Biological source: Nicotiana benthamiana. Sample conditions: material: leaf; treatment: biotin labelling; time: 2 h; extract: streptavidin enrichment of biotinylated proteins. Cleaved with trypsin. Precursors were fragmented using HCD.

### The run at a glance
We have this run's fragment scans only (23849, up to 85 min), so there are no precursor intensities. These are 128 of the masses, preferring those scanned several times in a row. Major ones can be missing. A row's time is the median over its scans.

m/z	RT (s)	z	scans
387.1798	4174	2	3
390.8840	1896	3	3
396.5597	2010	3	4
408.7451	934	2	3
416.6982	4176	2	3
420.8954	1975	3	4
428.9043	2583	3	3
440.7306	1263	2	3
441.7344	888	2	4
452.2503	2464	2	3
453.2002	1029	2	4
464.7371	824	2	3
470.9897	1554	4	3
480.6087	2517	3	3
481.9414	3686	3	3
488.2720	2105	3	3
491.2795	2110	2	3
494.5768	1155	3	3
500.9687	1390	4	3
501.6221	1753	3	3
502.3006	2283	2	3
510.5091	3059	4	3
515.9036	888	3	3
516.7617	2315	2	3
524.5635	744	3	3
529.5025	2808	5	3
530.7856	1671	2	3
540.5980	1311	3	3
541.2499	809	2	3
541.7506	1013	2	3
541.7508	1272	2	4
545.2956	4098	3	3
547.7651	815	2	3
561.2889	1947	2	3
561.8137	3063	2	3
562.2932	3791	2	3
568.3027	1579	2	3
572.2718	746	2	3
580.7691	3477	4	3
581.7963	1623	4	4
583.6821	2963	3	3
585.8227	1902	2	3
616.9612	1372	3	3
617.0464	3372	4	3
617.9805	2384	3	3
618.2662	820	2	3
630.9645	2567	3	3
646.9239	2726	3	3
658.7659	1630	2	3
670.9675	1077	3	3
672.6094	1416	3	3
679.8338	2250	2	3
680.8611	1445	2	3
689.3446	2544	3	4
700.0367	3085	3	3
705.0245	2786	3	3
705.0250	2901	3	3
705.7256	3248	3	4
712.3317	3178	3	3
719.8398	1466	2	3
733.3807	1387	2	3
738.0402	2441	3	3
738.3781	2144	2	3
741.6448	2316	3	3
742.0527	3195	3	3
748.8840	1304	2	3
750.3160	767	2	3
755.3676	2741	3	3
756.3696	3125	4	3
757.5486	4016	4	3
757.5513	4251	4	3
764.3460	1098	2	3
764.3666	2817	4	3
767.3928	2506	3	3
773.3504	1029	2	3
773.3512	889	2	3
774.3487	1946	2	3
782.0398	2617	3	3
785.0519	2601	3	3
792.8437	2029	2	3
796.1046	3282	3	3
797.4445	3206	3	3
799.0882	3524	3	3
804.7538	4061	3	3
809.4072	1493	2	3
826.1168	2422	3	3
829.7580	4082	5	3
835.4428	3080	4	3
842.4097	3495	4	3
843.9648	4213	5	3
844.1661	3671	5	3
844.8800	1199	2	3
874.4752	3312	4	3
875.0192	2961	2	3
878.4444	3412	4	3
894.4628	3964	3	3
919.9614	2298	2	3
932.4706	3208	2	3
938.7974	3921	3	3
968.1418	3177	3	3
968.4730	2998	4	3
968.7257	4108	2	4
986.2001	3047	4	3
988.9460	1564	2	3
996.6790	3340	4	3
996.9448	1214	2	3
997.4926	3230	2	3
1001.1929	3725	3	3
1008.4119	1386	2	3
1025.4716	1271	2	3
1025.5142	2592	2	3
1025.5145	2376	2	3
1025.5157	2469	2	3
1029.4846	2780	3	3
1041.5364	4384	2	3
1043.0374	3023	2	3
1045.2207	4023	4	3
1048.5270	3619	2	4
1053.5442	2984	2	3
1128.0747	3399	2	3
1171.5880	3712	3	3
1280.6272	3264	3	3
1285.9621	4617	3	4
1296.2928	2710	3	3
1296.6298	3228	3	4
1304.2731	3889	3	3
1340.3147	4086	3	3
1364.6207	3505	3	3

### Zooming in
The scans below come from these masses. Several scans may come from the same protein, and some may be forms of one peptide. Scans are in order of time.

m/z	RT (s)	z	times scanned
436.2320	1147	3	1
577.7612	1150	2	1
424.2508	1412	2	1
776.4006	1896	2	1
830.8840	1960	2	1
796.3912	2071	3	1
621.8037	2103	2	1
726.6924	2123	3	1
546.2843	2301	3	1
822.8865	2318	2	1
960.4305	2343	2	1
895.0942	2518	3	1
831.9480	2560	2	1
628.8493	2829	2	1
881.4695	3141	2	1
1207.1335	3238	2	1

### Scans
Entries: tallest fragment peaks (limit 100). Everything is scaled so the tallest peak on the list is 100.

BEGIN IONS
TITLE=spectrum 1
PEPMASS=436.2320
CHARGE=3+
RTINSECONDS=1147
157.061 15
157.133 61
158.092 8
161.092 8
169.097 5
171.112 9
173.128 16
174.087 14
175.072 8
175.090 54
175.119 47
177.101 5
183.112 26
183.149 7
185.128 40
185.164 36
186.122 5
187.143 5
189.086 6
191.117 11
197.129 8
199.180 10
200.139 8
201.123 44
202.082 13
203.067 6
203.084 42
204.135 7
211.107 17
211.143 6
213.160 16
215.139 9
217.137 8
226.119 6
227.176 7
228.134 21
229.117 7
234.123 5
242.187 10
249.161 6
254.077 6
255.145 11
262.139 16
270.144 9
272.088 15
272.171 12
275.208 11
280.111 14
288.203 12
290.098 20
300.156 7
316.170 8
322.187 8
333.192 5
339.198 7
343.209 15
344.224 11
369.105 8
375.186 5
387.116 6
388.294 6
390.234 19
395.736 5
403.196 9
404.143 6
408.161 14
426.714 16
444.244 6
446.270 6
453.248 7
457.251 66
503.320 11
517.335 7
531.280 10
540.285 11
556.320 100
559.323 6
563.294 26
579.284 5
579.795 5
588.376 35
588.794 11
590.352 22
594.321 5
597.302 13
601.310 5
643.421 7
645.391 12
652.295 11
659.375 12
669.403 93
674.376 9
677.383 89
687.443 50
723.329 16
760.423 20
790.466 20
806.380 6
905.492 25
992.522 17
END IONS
Matches:
1. LNSSDISSLKDK | near certain, 99%
Protein: Acyltransferase GLAUCE-like (LOC107825023, A0A1S4D1T0, Nicotiana tabacum)
Marked peaks: y6 at 677.383, y8 at 905.492, y5 at 590.352, b2 at 228.134, internal-SSD at 290.098, y7 at 790.466, y3 at 390.234, y9 at 992.522, b2-NH3 at 211.107, y2 at 262.139, internal-SSD-H2O at 272.088, y11++ at 597.302, y6-H2O at 659.375, y4 at 503.320, y10++ at 540.285, y11-NH3++ at 588.794, y10-H2O++ at 531.280, a2 at 200.139, y6++ at 339.198, y8++ at 453.248, y8-H2O++ at 444.244, internal-NSSD at 404.143, y7++ at 395.736
Probably mixed in: AMIVNAPR (2+), giving y1 at 175.119, b2 at 203.084, y2 at 272.171, b3 at 316.170, y3 at 343.209, y4 at 457.251, y5 at 556.320, y6 at 669.403

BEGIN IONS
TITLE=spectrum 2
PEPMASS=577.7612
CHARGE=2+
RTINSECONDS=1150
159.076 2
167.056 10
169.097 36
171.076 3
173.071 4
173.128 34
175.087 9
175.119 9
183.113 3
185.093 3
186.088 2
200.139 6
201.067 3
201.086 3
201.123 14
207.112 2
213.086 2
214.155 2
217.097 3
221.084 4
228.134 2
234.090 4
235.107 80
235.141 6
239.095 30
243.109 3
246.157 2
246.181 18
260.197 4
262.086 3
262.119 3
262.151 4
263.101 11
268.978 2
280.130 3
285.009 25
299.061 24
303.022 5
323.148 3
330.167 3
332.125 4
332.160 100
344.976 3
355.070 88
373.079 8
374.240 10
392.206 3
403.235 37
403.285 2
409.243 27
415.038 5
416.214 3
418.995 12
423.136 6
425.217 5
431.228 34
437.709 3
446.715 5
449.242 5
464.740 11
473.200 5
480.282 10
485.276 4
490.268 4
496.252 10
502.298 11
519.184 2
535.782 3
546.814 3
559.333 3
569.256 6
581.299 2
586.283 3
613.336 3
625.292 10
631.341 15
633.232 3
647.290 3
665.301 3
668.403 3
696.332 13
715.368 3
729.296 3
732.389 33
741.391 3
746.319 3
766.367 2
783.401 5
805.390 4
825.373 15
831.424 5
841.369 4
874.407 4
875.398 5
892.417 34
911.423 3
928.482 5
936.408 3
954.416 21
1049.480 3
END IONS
Matches:
1. DFC(cam)TEQNIK | near certain, 99%
Protein: 3-isopropylmalate dehydratase large subunit, chloroplastic-like (LOC107830165, A0AC58SN93, Nicotiana tabacum)
Marked peaks: a2 at 235.107, y7 at 892.417, y6 at 732.389, y5 at 631.341, b2 at 263.101, y4 at 502.298, y3 at 374.240, b3 at 423.136, internal-TEQN at 473.200, y7++ at 446.715, y7-NH3 at 875.398, y4-NH3 at 485.276, y2 at 260.197, y7-H2O at 874.407, y5-H2O at 613.336, y7-H2O++ at 437.709, y6-NH3 at 715.368, internal-C(cam)TEQ at 519.184

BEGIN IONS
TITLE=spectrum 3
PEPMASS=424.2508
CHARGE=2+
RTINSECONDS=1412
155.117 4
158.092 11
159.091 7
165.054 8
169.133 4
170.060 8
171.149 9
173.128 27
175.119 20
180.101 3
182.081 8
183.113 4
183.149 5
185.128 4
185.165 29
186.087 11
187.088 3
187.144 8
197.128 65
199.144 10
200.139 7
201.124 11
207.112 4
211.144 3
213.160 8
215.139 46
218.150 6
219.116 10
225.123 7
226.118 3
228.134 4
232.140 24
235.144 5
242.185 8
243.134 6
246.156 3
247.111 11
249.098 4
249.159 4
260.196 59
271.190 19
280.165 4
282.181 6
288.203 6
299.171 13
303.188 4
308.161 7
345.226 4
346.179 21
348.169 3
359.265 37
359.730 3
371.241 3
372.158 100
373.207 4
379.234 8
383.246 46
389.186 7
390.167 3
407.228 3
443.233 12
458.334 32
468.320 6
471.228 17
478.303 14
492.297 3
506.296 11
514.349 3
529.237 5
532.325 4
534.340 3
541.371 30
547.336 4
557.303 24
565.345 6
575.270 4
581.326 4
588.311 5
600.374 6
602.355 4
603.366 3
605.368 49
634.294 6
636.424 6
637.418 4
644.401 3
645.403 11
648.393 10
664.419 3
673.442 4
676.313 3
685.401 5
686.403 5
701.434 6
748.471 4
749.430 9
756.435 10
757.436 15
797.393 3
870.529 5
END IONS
Matches:
1. EIM(ox)VVLK | near certain, 99%
Protein: Uncharacterized protein C167.05 (LOC104229279, A0A1U7X140, Nicotiana sylvestris)
Marked peaks: b3-H2O at 372.158, y2 at 260.196, y5 at 605.368, a2 at 215.139, y3 at 359.265, y4 at 458.334, y5-CH4SO at 541.371, internal-M(ox)VV at 346.179, y5-CH4SO++ at 271.190, b4-H2O at 471.228, y2-H2O at 242.185, b2-H2O at 225.123, b2 at 243.134, b5 at 588.311, y5++ at 303.188, y6++ at 359.730, b3 at 390.167

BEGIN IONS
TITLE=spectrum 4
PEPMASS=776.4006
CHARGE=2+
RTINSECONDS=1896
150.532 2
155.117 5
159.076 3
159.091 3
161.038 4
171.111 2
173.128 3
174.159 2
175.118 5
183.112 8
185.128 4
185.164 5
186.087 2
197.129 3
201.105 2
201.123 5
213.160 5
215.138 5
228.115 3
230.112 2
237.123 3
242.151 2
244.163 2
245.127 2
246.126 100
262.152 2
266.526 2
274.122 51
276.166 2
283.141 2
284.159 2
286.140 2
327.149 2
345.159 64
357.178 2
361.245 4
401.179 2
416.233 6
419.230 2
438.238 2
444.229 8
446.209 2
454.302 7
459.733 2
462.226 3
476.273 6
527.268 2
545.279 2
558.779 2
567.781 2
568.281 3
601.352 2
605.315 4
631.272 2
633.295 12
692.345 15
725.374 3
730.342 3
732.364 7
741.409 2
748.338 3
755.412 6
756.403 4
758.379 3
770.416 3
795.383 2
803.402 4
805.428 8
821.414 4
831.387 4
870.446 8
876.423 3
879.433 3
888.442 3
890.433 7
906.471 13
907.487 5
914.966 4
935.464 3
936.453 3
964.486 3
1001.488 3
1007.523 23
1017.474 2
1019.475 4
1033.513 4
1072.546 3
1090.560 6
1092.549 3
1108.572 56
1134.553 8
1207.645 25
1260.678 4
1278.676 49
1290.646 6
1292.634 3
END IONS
Matches:
1. C(cam)IAVTTTLSEDTLK | near certain, 99%
Protein: NHL repeat-containing protein 2 (LOC104238318, A0A1U7XMV4, Nicotiana sylvestris)
Marked peaks: a2 at 246.126, b3 at 345.159, y10 at 1108.572, b2 at 274.122, y12 at 1278.676, y11 at 1207.645, y9 at 1007.523, y6 at 692.345, y8 at 906.471, y7 at 805.428, internal-VT-H2O at 183.112, b4 at 444.229, y10-H2O at 1090.560, y4 at 476.273, a4 at 416.233, internal-VT at 201.123, internal-TL at 215.138, y5 at 605.315, y12-H2O at 1260.678, y3 at 361.245, internal-IA at 185.128, internal-VT-CO at 173.128, internal-TL-H2O at 197.129, b5 at 545.279, b3-H2O at 327.149, b5-H2O at 527.268, internal-AV at 171.111

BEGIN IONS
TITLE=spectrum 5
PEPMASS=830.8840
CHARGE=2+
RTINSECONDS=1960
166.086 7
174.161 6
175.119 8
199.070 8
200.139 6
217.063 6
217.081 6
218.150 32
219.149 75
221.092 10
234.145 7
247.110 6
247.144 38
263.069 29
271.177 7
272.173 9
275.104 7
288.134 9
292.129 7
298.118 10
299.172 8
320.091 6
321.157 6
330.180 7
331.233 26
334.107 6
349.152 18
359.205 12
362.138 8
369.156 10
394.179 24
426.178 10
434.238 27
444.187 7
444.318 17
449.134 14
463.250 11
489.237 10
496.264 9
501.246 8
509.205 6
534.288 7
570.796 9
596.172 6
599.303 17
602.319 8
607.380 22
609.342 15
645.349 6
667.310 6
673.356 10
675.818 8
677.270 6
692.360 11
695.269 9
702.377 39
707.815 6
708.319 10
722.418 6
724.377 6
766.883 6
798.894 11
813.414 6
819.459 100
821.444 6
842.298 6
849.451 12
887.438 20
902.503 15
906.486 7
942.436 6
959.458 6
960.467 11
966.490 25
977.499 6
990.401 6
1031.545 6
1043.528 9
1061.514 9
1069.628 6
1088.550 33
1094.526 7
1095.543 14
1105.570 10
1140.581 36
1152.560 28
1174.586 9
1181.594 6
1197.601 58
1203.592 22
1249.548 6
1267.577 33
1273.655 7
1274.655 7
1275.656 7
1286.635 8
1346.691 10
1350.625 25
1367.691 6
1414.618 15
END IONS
Matches:
1. FVM(ox)DGEM(ox)PDYLLAK | near certain, 99%
Protein: 3-isopropylmalate dehydratase large subunit, chloroplastic-like (LOC107830165, A0AC58SN93, Nicotiana tabacum)
Marked peaks: y7 at 819.459, a2 at 219.149, b2 at 247.144, y11 at 1267.577, y2 at 218.150, y10 at 1152.560, y3 at 331.233, y12-CH4SO at 1350.625, y8 at 966.490, b3 at 394.179, y11-CH4SO at 1203.592, y5 at 607.380, y4 at 444.318, y12 at 1414.618, y9 at 1095.543, internal-M(ox)DGE at 449.134, internal-PDYLLA at 673.356, b6 at 695.269, y12-CH4SO++ at 675.818, internal-VM(ox)D at 362.138, internal-PDYLL at 602.319, b3-CH4SO at 330.180, y2-H2O at 200.139, b4 at 509.205, y9-CH4SO at 1031.545, b7 at 842.298, internal-GEM(ox) at 334.107, y12++ at 707.815, internal-M(ox)DG at 320.091
Probably mixed in: YGAGIGPGVYDIHSPR (2+), giving y1 at 175.119, b2 at 221.092, y2 at 272.173, b3 at 292.129, b4 at 349.152, y3 at 359.205, y4 at 496.264, y5 at 609.342, y6 at 724.377, y7 at 887.438, y9 at 1043.528, y10 at 1140.581, y11 at 1197.601

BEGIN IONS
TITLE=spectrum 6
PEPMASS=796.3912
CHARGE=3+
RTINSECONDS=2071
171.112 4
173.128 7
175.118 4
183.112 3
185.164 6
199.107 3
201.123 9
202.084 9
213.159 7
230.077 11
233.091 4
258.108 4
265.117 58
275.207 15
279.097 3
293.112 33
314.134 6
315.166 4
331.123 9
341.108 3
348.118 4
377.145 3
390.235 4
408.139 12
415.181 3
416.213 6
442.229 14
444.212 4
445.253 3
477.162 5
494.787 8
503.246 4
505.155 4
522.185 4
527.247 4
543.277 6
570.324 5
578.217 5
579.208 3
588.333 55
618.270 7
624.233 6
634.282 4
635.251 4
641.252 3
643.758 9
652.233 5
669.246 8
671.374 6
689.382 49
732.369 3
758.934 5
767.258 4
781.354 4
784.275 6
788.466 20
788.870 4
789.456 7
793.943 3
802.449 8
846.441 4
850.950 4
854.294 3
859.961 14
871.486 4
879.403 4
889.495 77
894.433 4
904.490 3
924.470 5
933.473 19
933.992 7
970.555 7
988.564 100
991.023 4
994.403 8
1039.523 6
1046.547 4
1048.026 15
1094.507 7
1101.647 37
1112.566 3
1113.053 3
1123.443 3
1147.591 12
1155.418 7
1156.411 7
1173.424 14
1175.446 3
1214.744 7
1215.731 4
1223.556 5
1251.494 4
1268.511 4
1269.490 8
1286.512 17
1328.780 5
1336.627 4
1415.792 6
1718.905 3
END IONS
Matches:
1. YEDNFDSTSNLIVTVTPTDKK | near certain, 99%
Protein: 23 kDa subunit of oxygen evolving system of photosystem II (LOC104217148, A0A1U7VUM0, Nicotiana sylvestris)
Marked peaks: y9 at 988.564, y8 at 889.495, a2 at 265.117, y5 at 588.333, y6 at 689.382, y10 at 1101.647, b2 at 293.112, y7 at 788.466, b11 at 1286.512, y19++ at 1048.026, y2 at 275.207, b10 at 1173.424, internal-PTDK at 442.229, y16++ at 859.961, b3 at 408.139, internal-DN at 230.077, internal-VT at 201.123, b5 at 669.246, b11-NH3 at 1269.490, y15++ at 802.449, y9++ at 494.787, b10-NH3 at 1156.411, b10-H2O at 1155.418, y9-H2O at 970.555, y11 at 1214.744, internal-IV at 213.159, internal-VT-CO at 173.128, y19-NH3++ at 1039.523, b6 at 784.275, internal-IV-CO at 185.164, y13 at 1415.792, internal-PTD at 314.134, internal-TSNL at 416.213, y6-H2O at 671.374, y12 at 1328.780, y5-H2O at 570.324, y14++ at 758.934, b5-NH3 at 652.233, b4 at 522.185, y3 at 390.235, y16-H2O++ at 850.950, y8-H2O at 871.486, b6-NH3 at 767.258, b4-NH3 at 505.155, b11-H2O at 1268.511, internal-TP-CO at 171.112, internal-SNL at 315.166, y8++ at 445.253, a5 at 641.252, y20++ at 1112.566, internal-TP at 199.107, y15-NH3++ at 793.943, internal-VT-H2O at 183.112, y16 at 1718.905, b7-NH3 at 854.294, internal-TPTD at 415.181, internal-DNF at 377.145

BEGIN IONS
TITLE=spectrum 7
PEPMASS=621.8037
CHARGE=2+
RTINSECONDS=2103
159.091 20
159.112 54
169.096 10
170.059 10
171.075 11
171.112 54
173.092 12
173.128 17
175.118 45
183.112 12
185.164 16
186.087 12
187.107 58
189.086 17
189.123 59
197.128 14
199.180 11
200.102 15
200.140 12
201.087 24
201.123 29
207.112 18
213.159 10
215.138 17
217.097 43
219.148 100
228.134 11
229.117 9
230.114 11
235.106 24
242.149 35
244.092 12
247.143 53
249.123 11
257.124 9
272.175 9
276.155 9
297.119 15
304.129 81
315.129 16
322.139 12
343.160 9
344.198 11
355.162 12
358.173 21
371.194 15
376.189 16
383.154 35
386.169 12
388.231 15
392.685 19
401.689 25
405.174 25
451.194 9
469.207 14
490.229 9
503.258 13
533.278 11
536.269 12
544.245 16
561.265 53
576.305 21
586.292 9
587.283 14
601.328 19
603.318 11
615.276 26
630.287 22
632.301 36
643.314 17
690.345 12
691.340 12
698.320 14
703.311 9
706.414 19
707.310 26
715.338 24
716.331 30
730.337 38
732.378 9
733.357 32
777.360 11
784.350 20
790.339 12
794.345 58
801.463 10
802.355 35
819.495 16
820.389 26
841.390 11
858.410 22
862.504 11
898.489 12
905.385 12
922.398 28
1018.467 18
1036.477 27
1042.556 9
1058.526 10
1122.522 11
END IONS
Matches:
1. FVENAATSFSVA | near certain, 99%
Protein: 23 kDa subunit of oxygen evolving system of photosystem II (LOC104217148, A0A1U7VUM0, Nicotiana sylvestris)
Marked peaks: a2 at 219.148, internal-SFS-H2O at 304.129, y2 at 189.123, y2-H2O at 171.112, b2 at 247.143, b5 at 561.265, b6 at 632.301, b7 at 733.357, b7-NH3 at 716.331, b10-H2O at 1036.477, b8 at 820.389, b6-NH3 at 615.276, b7-H2O at 715.338, b3-H2O at 358.173, b3 at 376.189, internal-ENA at 315.129, b5-NH3 at 544.245, internal-ENA-H2O at 297.119, internal-ENAA at 386.169, internal-SFS at 322.139, b4 at 490.229, internal-NAA at 257.124, y3 at 276.155, internal-VEN at 343.160

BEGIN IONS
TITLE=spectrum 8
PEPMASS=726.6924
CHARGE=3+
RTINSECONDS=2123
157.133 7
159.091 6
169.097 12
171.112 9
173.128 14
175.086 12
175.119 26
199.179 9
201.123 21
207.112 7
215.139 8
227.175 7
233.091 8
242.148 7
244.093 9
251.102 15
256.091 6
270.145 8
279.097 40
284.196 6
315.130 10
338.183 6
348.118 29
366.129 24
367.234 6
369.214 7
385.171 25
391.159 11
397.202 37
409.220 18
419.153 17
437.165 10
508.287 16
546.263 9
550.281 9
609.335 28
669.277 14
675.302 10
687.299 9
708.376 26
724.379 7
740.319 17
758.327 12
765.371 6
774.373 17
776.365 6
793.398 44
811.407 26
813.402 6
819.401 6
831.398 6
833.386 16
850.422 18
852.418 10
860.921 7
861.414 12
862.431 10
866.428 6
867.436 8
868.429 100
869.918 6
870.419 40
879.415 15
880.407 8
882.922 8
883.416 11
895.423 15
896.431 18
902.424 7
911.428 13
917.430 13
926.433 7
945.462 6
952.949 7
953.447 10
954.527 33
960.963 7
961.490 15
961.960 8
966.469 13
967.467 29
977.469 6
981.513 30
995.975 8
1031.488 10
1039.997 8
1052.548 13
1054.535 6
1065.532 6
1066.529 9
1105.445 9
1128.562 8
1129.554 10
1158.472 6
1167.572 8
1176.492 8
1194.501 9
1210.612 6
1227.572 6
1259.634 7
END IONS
Matches:
1. DGAAVAAQFSEPSGIVEAENGR isolated at M+3 | likely, 75%
2. other | long shot, 25%
Protein: NHL repeat-containing protein 2 (LOC104238318, A0A1U7XMV4, Nicotiana sylvestris), if the peptide is right
Marked peaks: y1 at 175.119, y7 at 774.373, y19++ at 966.469, y6 at 675.302, b4 at 315.130, b3 at 244.093, y5 at 546.263, y11 at 1128.562, b9 at 831.398

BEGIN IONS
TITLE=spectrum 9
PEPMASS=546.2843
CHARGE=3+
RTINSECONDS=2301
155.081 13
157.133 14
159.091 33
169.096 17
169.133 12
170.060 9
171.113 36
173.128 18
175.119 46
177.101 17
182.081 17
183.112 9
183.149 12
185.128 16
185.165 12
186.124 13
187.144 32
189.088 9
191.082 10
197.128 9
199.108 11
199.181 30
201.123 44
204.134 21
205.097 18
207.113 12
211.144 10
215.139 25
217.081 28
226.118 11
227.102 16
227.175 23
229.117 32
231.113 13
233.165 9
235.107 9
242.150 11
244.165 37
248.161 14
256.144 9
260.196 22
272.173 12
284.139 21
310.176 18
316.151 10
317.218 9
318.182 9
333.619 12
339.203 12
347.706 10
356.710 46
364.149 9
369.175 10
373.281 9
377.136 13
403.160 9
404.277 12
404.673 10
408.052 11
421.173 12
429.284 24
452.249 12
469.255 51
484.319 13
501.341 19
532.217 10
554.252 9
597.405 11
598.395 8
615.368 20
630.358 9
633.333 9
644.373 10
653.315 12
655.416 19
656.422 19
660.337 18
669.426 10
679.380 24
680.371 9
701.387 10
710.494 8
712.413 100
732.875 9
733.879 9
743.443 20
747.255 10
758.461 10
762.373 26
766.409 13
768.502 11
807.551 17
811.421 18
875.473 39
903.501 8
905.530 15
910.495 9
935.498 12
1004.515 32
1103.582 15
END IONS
Matches:
1. LGFSEVEYPWGKPK | near certain, 99%
Protein: Acyltransferase GLAUCE-like (LOC107825023, A0A1S4D1T0, Nicotiana tabacum)
Marked peaks: y6 at 712.413, internal-PWGK at 469.255, y6++ at 356.710, y7 at 875.473, y2 at 244.165, b2 at 171.113, W immonium at 159.091, y8 at 1004.515, b7 at 762.373, y4 at 429.284, y5 at 615.368, y11++ at 660.337, y9 at 1103.582, internal-GFSE at 421.173, internal-SEV at 316.151, y12++ at 733.879, b6 at 633.333, internal-FSE at 364.149, b3 at 318.182

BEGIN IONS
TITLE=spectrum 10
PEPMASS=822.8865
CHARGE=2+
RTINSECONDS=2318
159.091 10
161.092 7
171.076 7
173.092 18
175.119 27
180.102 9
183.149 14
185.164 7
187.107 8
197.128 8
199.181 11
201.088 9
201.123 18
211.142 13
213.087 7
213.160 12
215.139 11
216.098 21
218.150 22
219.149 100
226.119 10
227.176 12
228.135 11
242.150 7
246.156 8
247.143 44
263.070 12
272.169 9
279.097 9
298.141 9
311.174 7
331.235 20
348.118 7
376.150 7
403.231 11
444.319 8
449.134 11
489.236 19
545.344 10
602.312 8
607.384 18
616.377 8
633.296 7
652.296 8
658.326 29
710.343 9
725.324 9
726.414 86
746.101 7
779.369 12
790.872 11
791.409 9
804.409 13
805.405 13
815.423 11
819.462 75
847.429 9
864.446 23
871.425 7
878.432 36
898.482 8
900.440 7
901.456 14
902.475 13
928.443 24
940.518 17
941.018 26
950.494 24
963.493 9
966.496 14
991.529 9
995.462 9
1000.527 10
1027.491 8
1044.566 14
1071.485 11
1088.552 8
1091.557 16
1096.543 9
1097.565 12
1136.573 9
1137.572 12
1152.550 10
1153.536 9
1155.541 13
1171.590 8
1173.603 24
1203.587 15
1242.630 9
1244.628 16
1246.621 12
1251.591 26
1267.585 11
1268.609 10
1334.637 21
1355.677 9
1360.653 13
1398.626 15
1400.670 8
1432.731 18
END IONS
Against scan 5, this peptide measures about 16.00 Da lighter. Recurring here: scan 5's y2, y3, y4, y5, y7, y8, y10 and y11. Moved by the same mass: that scan's y12 to 1398.626.
Matches:
1. FVMDGEM(ox)PDYLLAK | likely, 70%
2. FVM(ox)DGEMPDYLLAK | long shot, 25%
Same sequence; the site is what is uncertain.
Protein: 3-isopropylmalate dehydratase large subunit, chloroplastic-like (LOC107830165, A0AC58SN93, Nicotiana tabacum)
Marked peaks under the best match: a2 at 219.149, y7 at 819.462, b2 at 247.143, y2 at 218.150, y12-CH4SO at 1334.637, y3 at 331.235, internal-PDYL at 489.236, y5 at 607.384, y2-NH3 at 201.123, y12 at 1398.626, y11-CH4SO at 1203.587, y8 at 966.496, y11 at 1267.585, internal-DGEM(ox) at 449.134, y10 at 1152.550, y4 at 444.319, internal-PDY at 376.150

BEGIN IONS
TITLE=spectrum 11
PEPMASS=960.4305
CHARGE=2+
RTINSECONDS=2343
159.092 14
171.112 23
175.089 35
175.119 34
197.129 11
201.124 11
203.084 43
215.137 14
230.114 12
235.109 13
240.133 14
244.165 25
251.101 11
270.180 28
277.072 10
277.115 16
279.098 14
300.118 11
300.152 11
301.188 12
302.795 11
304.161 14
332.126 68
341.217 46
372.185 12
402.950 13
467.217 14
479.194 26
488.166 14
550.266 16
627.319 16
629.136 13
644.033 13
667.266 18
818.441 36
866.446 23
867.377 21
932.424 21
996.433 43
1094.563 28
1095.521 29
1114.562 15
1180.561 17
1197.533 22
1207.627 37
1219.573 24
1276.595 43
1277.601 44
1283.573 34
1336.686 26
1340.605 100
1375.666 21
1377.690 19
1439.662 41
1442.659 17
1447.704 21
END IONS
Matches:
1. AMEFVGSTVESLSM(ox)EER isolated at M+2 | very likely, 90%
Protein: 3-isopropylmalate dehydratase large subunit, chloroplastic-like (LOC107830165, A0AC58SN93, Nicotiana tabacum)
Marked peaks: y12 at 1340.605, b3 at 332.126, y12-CH4SO iso1 at 1277.601, y12-CH4SO at 1276.595, y8 at 996.433, b2 at 203.084, y13 at 1439.662, a2 at 175.089, y1 at 175.119, y11 at 1283.573, b4 at 479.194, y11-CH4SO at 1219.573, y7 at 867.377, y8-CH4SO at 932.424, y13-CH4SO at 1375.666, y5 at 667.266, y2 at 304.161

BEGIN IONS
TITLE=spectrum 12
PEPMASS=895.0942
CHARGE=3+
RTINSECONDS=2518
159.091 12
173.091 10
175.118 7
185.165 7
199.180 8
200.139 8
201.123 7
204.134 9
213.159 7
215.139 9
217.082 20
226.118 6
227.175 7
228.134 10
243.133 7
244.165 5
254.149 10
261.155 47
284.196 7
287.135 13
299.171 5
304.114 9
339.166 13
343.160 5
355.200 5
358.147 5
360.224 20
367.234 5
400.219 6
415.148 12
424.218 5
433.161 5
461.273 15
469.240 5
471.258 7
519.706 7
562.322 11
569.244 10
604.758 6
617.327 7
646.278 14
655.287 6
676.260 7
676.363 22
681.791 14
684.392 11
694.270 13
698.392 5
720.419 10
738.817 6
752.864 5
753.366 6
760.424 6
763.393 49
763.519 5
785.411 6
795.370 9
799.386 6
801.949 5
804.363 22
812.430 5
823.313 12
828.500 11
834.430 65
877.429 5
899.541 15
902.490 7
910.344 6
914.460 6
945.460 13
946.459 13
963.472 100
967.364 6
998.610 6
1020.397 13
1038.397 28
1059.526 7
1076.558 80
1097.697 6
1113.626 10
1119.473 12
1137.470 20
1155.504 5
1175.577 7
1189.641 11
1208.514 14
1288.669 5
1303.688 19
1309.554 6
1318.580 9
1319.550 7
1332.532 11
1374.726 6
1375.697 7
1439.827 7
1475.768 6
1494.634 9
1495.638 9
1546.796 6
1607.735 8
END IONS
Matches:
1. TDSEGGFESGAVATANLLEASNTTVGGK | near certain, 99%
Protein: 23 kDa subunit of oxygen evolving system of photosystem II (LOC104217148, A0A1U7VUM0, Nicotiana sylvestris)
Marked peaks: y10 at 963.472, y11 at 1076.558, y9 at 834.430, y8 at 763.393, y3 at 261.155, b11 at 1038.397, y7 at 676.363, b2 at 217.082, b12 at 1137.470, y4 at 360.224, y13 at 1303.688, y5 at 461.273, b13 at 1208.514, internal-TAN at 287.135, b11-H2O at 1020.397, b7 at 694.270, y10-NH3 at 946.459, y10-H2O at 945.460, b8 at 823.313, b4-H2O at 415.148, y12 at 1189.641, y6 at 562.322, internal-NL at 228.134, internal-AT at 173.091, b16 iso1 at 1495.638, y2 at 204.134, b16 at 1494.634, internal-LE-CO at 215.139, b3 at 304.114, internal-LL-CO at 199.180, internal-NL-CO at 200.139, b17 at 1607.735, internal-TV at 201.123, internal-LE at 243.133, internal-LL at 227.175, y11-NH3 at 1059.526, b7-H2O at 676.260, b9 at 910.344, y14 at 1374.726, b14 at 1309.554, y15 at 1475.768, b10 at 967.364, internal-TANL at 400.219, y16 at 1546.796, b4 at 433.161, internal-ANL at 299.171

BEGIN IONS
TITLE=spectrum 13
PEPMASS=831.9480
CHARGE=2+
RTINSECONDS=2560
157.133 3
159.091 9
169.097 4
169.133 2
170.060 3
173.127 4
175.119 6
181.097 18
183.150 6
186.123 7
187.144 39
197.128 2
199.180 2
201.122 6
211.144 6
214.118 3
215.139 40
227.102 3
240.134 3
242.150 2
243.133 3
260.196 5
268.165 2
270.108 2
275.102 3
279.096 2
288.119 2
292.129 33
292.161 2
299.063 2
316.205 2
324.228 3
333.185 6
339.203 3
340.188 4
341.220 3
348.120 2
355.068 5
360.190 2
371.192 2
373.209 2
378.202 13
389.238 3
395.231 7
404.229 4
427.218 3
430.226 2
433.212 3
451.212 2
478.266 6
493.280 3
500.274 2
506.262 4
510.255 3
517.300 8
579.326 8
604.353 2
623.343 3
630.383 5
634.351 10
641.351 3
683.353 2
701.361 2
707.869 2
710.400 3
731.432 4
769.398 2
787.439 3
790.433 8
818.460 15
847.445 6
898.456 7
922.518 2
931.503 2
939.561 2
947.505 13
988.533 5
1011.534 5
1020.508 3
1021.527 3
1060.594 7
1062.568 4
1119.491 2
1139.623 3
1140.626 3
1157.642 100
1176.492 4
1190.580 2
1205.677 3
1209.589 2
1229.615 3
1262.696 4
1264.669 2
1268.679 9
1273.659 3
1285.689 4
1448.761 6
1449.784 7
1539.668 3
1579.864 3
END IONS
Matches:
1. TLYQPLESTIQELK | near certain, 99%
Protein: Acyltransferase GLAUCE-like (LOC107825023, A0A1S4D1T0, Nicotiana tabacum)
Marked peaks: y10 at 1157.642, b2 at 215.139, a2 at 187.144, internal-YQ at 292.129, y7 at 818.460, b3 at 378.202, y8 at 947.505, y11-H2O++ at 634.351, y11-NH3 at 1268.679, y10++ at 579.326, y4 at 517.300, y9 at 1060.594, y12 at 1448.761, internal-PL-CO at 183.150, internal-PL at 211.144, a4 at 478.266, y5 at 630.383, y2 at 260.196, b4 at 506.262, internal-PLE at 340.188, y11 at 1285.689, y6 at 731.432, internal-QPL at 339.203, y3 at 389.238, y10-NH3 at 1140.626, internal-LE at 243.133, y10-H2O at 1139.623, internal-PLES at 427.218, internal-PLESTI at 641.351, b2-H2O at 197.128, internal-STIQ at 430.226, internal-IQE at 371.192, y4-NH3 at 500.274, internal-IQ at 242.150, b3-H2O at 360.190

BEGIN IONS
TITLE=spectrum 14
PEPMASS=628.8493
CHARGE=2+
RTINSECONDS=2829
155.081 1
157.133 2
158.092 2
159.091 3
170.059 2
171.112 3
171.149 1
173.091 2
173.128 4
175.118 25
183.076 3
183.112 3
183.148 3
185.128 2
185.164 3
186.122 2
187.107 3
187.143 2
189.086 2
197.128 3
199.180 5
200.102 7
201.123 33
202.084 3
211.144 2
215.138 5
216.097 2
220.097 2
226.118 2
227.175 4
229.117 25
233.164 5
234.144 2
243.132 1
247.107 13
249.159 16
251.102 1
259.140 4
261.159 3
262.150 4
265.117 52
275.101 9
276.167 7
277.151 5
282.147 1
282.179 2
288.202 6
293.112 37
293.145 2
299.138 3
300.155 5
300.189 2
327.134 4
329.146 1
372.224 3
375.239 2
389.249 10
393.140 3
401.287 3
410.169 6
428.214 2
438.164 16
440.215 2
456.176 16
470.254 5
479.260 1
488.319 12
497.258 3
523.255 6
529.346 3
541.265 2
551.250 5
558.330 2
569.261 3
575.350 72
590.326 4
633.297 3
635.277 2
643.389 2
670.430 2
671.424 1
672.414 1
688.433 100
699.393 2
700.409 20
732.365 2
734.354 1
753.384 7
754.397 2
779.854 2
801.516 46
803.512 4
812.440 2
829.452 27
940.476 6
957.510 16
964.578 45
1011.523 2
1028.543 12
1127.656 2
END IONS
Matches:
1. EYYILSVLTR | near certain, 99%
Protein: 23 kDa subunit of oxygen evolving system of photosystem II (LOC104217148, A0A1U7VUM0, Nicotiana sylvestris)
Marked peaks: y6 at 688.433, y5 at 575.350, a2 at 265.117, y7 at 801.516, y8 at 964.578, b2 at 293.112, internal-LS at 201.123, y1 at 175.118, b3-H2O at 438.164, b3 at 456.176, y4 at 488.319, y3 at 389.249, b2-H2O at 275.101, y2 at 276.167, internal-IL-CO at 199.180, internal-LT at 215.138, b4-H2O at 551.250, y2-NH3 at 259.140, internal-LS-CO at 173.128, internal-YY at 327.134, internal-IL at 227.175, b4 at 569.261, internal-LS-H2O at 183.112, internal-YY-CO at 299.138, internal-SV at 187.107, y3-NH3 at 372.224, internal-LT-H2O at 197.128, y1-NH3 at 158.092, y6-H2O at 670.430, internal-LSV-H2O at 282.179, internal-LT-CO at 187.143, a4 at 541.265, internal-LSV at 300.189, internal-YYI at 440.215, y5-NH3 at 558.330

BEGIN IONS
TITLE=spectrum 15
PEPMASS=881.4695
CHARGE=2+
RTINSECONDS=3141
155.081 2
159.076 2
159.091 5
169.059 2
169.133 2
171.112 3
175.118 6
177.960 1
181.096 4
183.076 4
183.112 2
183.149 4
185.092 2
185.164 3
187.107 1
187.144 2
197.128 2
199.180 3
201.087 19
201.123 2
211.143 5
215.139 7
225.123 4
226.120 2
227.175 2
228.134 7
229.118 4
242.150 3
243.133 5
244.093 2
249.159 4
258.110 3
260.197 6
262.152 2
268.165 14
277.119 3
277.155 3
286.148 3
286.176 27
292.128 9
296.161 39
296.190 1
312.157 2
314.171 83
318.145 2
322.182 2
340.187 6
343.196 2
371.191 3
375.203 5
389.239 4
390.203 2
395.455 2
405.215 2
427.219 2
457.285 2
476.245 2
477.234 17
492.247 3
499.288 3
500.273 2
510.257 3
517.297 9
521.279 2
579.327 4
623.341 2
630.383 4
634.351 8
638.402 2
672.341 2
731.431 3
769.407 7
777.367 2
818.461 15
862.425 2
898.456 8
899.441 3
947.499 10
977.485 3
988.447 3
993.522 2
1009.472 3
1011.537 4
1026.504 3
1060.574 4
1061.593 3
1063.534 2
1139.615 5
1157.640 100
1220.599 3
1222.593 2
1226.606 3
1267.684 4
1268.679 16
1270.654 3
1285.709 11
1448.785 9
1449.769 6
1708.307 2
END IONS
Relative to scan 13, this peptide measures about 99.04 Da heavier. The peaks in common include scan 13's y4, y5, y6, y7, y8, y10, y10++ and y11. Shifted by that mass: that scan's b3 to 477.234 (b4 here).
Matches:
1. (ac)-GTLYQPLESTIQELK | near certain, 99%
Protein: Acyltransferase GLAUCE-like (LOC107825023, A0A1S4D1T0, Nicotiana tabacum)
Marked peaks: y10 at 1157.640, b3 at 314.171, b3-H2O at 296.161, a3 at 286.176, b2 at 201.087, b4 at 477.234, y11-NH3 at 1268.679, y7 at 818.461, y11 at 1285.709, y8 at 947.499, internal-YQ at 292.128, y4 at 517.297, y11-H2O++ at 634.351, internal-TL at 215.139, internal-PLE at 340.187, y2 at 260.197, internal-PL at 211.143, internal-LE at 243.133, internal-PL-CO at 183.149, y5 at 630.383, y11-H2O at 1267.684, y10++ at 579.327, internal-LE-H2O at 225.123, b2-H2O at 183.076, y3 at 389.239, internal-LY-CO at 249.159, y4-H2O at 499.288, internal-IQE at 371.191, y6 at 731.431, internal-LY at 277.155, internal-QE at 258.110, internal-IQ at 242.150, internal-LYQ at 405.215, internal-TIQ at 343.196, internal-PLES at 427.219, internal-QP at 226.120, y4-NH3 at 500.273, internal-TL-CO at 187.144, internal-TL-H2O at 197.128

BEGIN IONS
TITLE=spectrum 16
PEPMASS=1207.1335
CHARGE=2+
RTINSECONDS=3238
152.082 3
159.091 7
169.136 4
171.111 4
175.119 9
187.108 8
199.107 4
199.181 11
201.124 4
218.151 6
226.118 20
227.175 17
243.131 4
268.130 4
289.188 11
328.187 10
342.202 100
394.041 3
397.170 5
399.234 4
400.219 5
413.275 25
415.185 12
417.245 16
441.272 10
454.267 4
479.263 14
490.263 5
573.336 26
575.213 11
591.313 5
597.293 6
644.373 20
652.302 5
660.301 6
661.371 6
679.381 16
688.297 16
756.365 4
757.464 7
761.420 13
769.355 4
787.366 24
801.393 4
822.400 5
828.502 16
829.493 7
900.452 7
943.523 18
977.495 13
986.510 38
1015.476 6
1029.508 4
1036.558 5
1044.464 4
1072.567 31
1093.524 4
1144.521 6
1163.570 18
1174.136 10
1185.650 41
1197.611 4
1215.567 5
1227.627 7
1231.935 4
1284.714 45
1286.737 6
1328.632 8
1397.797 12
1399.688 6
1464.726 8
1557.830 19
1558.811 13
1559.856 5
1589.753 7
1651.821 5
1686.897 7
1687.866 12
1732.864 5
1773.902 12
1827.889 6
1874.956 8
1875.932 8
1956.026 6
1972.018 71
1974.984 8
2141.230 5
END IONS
Matches:
1. ILDVPTSEC(cam)IVIEDALAGVQAAK isolated at M+1 | very likely, 90%
Protein: NHL repeat-containing protein 2 (LOC104238318, A0A1U7XMV4, Nicotiana sylvestris)
Marked peaks: b3 at 342.202, y19 at 1972.018, y13 at 1284.714, y12 at 1185.650, y19++ at 986.510, y11 at 1072.567, y6 at 573.336, a4 at 413.275, y7 at 644.373, y15 at 1557.830, y10 at 943.523, b2 at 227.175, y9 at 828.502, internal-PTSEC(cam)I at 688.297, y4 at 417.245, y19-H2O++ at 977.495, y17 at 1773.902, y14 at 1397.797, internal-PTSE at 415.185, a2 at 199.181, y3 at 289.188, internal-PTSEC(cam) at 575.213, internal-LDV at 328.187, b4 at 441.272, y18 at 1874.956, y16 at 1686.897, b11 at 1227.627, y8 at 757.464, y2 at 218.151, b9 at 1015.476, y4-NH3 at 400.219, y4-H2O at 399.234, y2-NH3 at 201.124, internal-PT at 199.107, internal-PT-CO at 171.111

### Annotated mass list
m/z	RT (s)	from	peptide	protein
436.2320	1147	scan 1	LNSSDISSLKDK	Acyltransferase GLAUCE-like (A0A1S4D1T0)
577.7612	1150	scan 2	DFC(cam)TEQNIK	3-isopropylmalate dehydratase large subunit, chloroplastic-like (A0AC58SN93)
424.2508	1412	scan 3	EIM(ox)VVLK	Uncharacterized protein C167.05 (A0A1U7X140)
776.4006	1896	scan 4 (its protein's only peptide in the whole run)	C(cam)IAVTTTLSEDTLK	NHL repeat-containing protein 2 (A0A1U7XMV4) (rests on one peptide)
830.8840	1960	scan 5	FVM(ox)DGEM(ox)PDYLLAK	3-isopropylmalate dehydratase large subunit, chloroplastic-like (A0AC58SN93)
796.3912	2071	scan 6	YEDNFDSTSNLIVTVTPTDKK	23 kDa subunit of oxygen evolving system of photosystem II (A0A1U7VUM0)
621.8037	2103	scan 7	FVENAATSFSVA	23 kDa subunit of oxygen evolving system of photosystem II (A0A1U7VUM0)
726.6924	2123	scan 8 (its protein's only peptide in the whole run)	DGAAVAAQFSEPSGIVEAENGR isolated at M+3 (uncertain)	NHL repeat-containing protein 2 (A0A1U7XMV4), if the peptide is right (rests on one peptide)
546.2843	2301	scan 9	LGFSEVEYPWGKPK	Acyltransferase GLAUCE-like (A0A1S4D1T0)
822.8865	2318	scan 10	FVMDGEM(ox)PDYLLAK (site uncertain)	3-isopropylmalate dehydratase large subunit, chloroplastic-like (A0AC58SN93)
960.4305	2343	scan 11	AMEFVGSTVESLSM(ox)EER isolated at M+2	3-isopropylmalate dehydratase large subunit, chloroplastic-like (A0AC58SN93)
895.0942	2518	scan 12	TDSEGGFESGAVATANLLEASNTTVGGK	23 kDa subunit of oxygen evolving system of photosystem II (A0A1U7VUM0)
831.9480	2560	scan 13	TLYQPLESTIQELK	Acyltransferase GLAUCE-like (A0A1S4D1T0)
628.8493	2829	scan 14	EYYILSVLTR	23 kDa subunit of oxygen evolving system of photosystem II (A0A1U7VUM0)
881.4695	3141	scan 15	(ac)-GTLYQPLESTIQELK	Acyltransferase GLAUCE-like (A0A1S4D1T0)
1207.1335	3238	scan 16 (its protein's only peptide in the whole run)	ILDVPTSEC(cam)IVIEDALAGVQAAK isolated at M+1	NHL repeat-containing protein 2 (A0A1U7XMV4) (rests on one peptide)

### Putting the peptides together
- Scans 1, 9, 13 and 15: 4 peptides of Acyltransferase GLAUCE-like (LOC107825023, A0A1S4D1T0, Nicotiana tabacum). These scans cover residues 2-16, 251-262 and 388-401 of its 456 residues.
- Scans 2, 5, 10 and 11: 3 peptides of 3-isopropylmalate dehydratase large subunit, chloroplastic-like (LOC107830165, A0AC58SN93, Nicotiana tabacum). These scans cover residues 149-157, 238-251 and 270-286 of its 508 residues.
- Scans 4 and 16: 2 peptides of NHL repeat-containing protein 2 (LOC104238318, A0A1U7XMV4, Nicotiana sylvestris). These scans cover residues 229-251 and 257-270 of its 1078 residues. Scan 8 may belong here too.
- Scans 6, 7, 12 and 14: 4 peptides of 23 kDa subunit of oxygen evolving system of photosystem II (LOC104217148, A0A1U7VUM0, Nicotiana sylvestris). These scans cover residues 131-151, 179-216 and 257-268 of its 268 residues.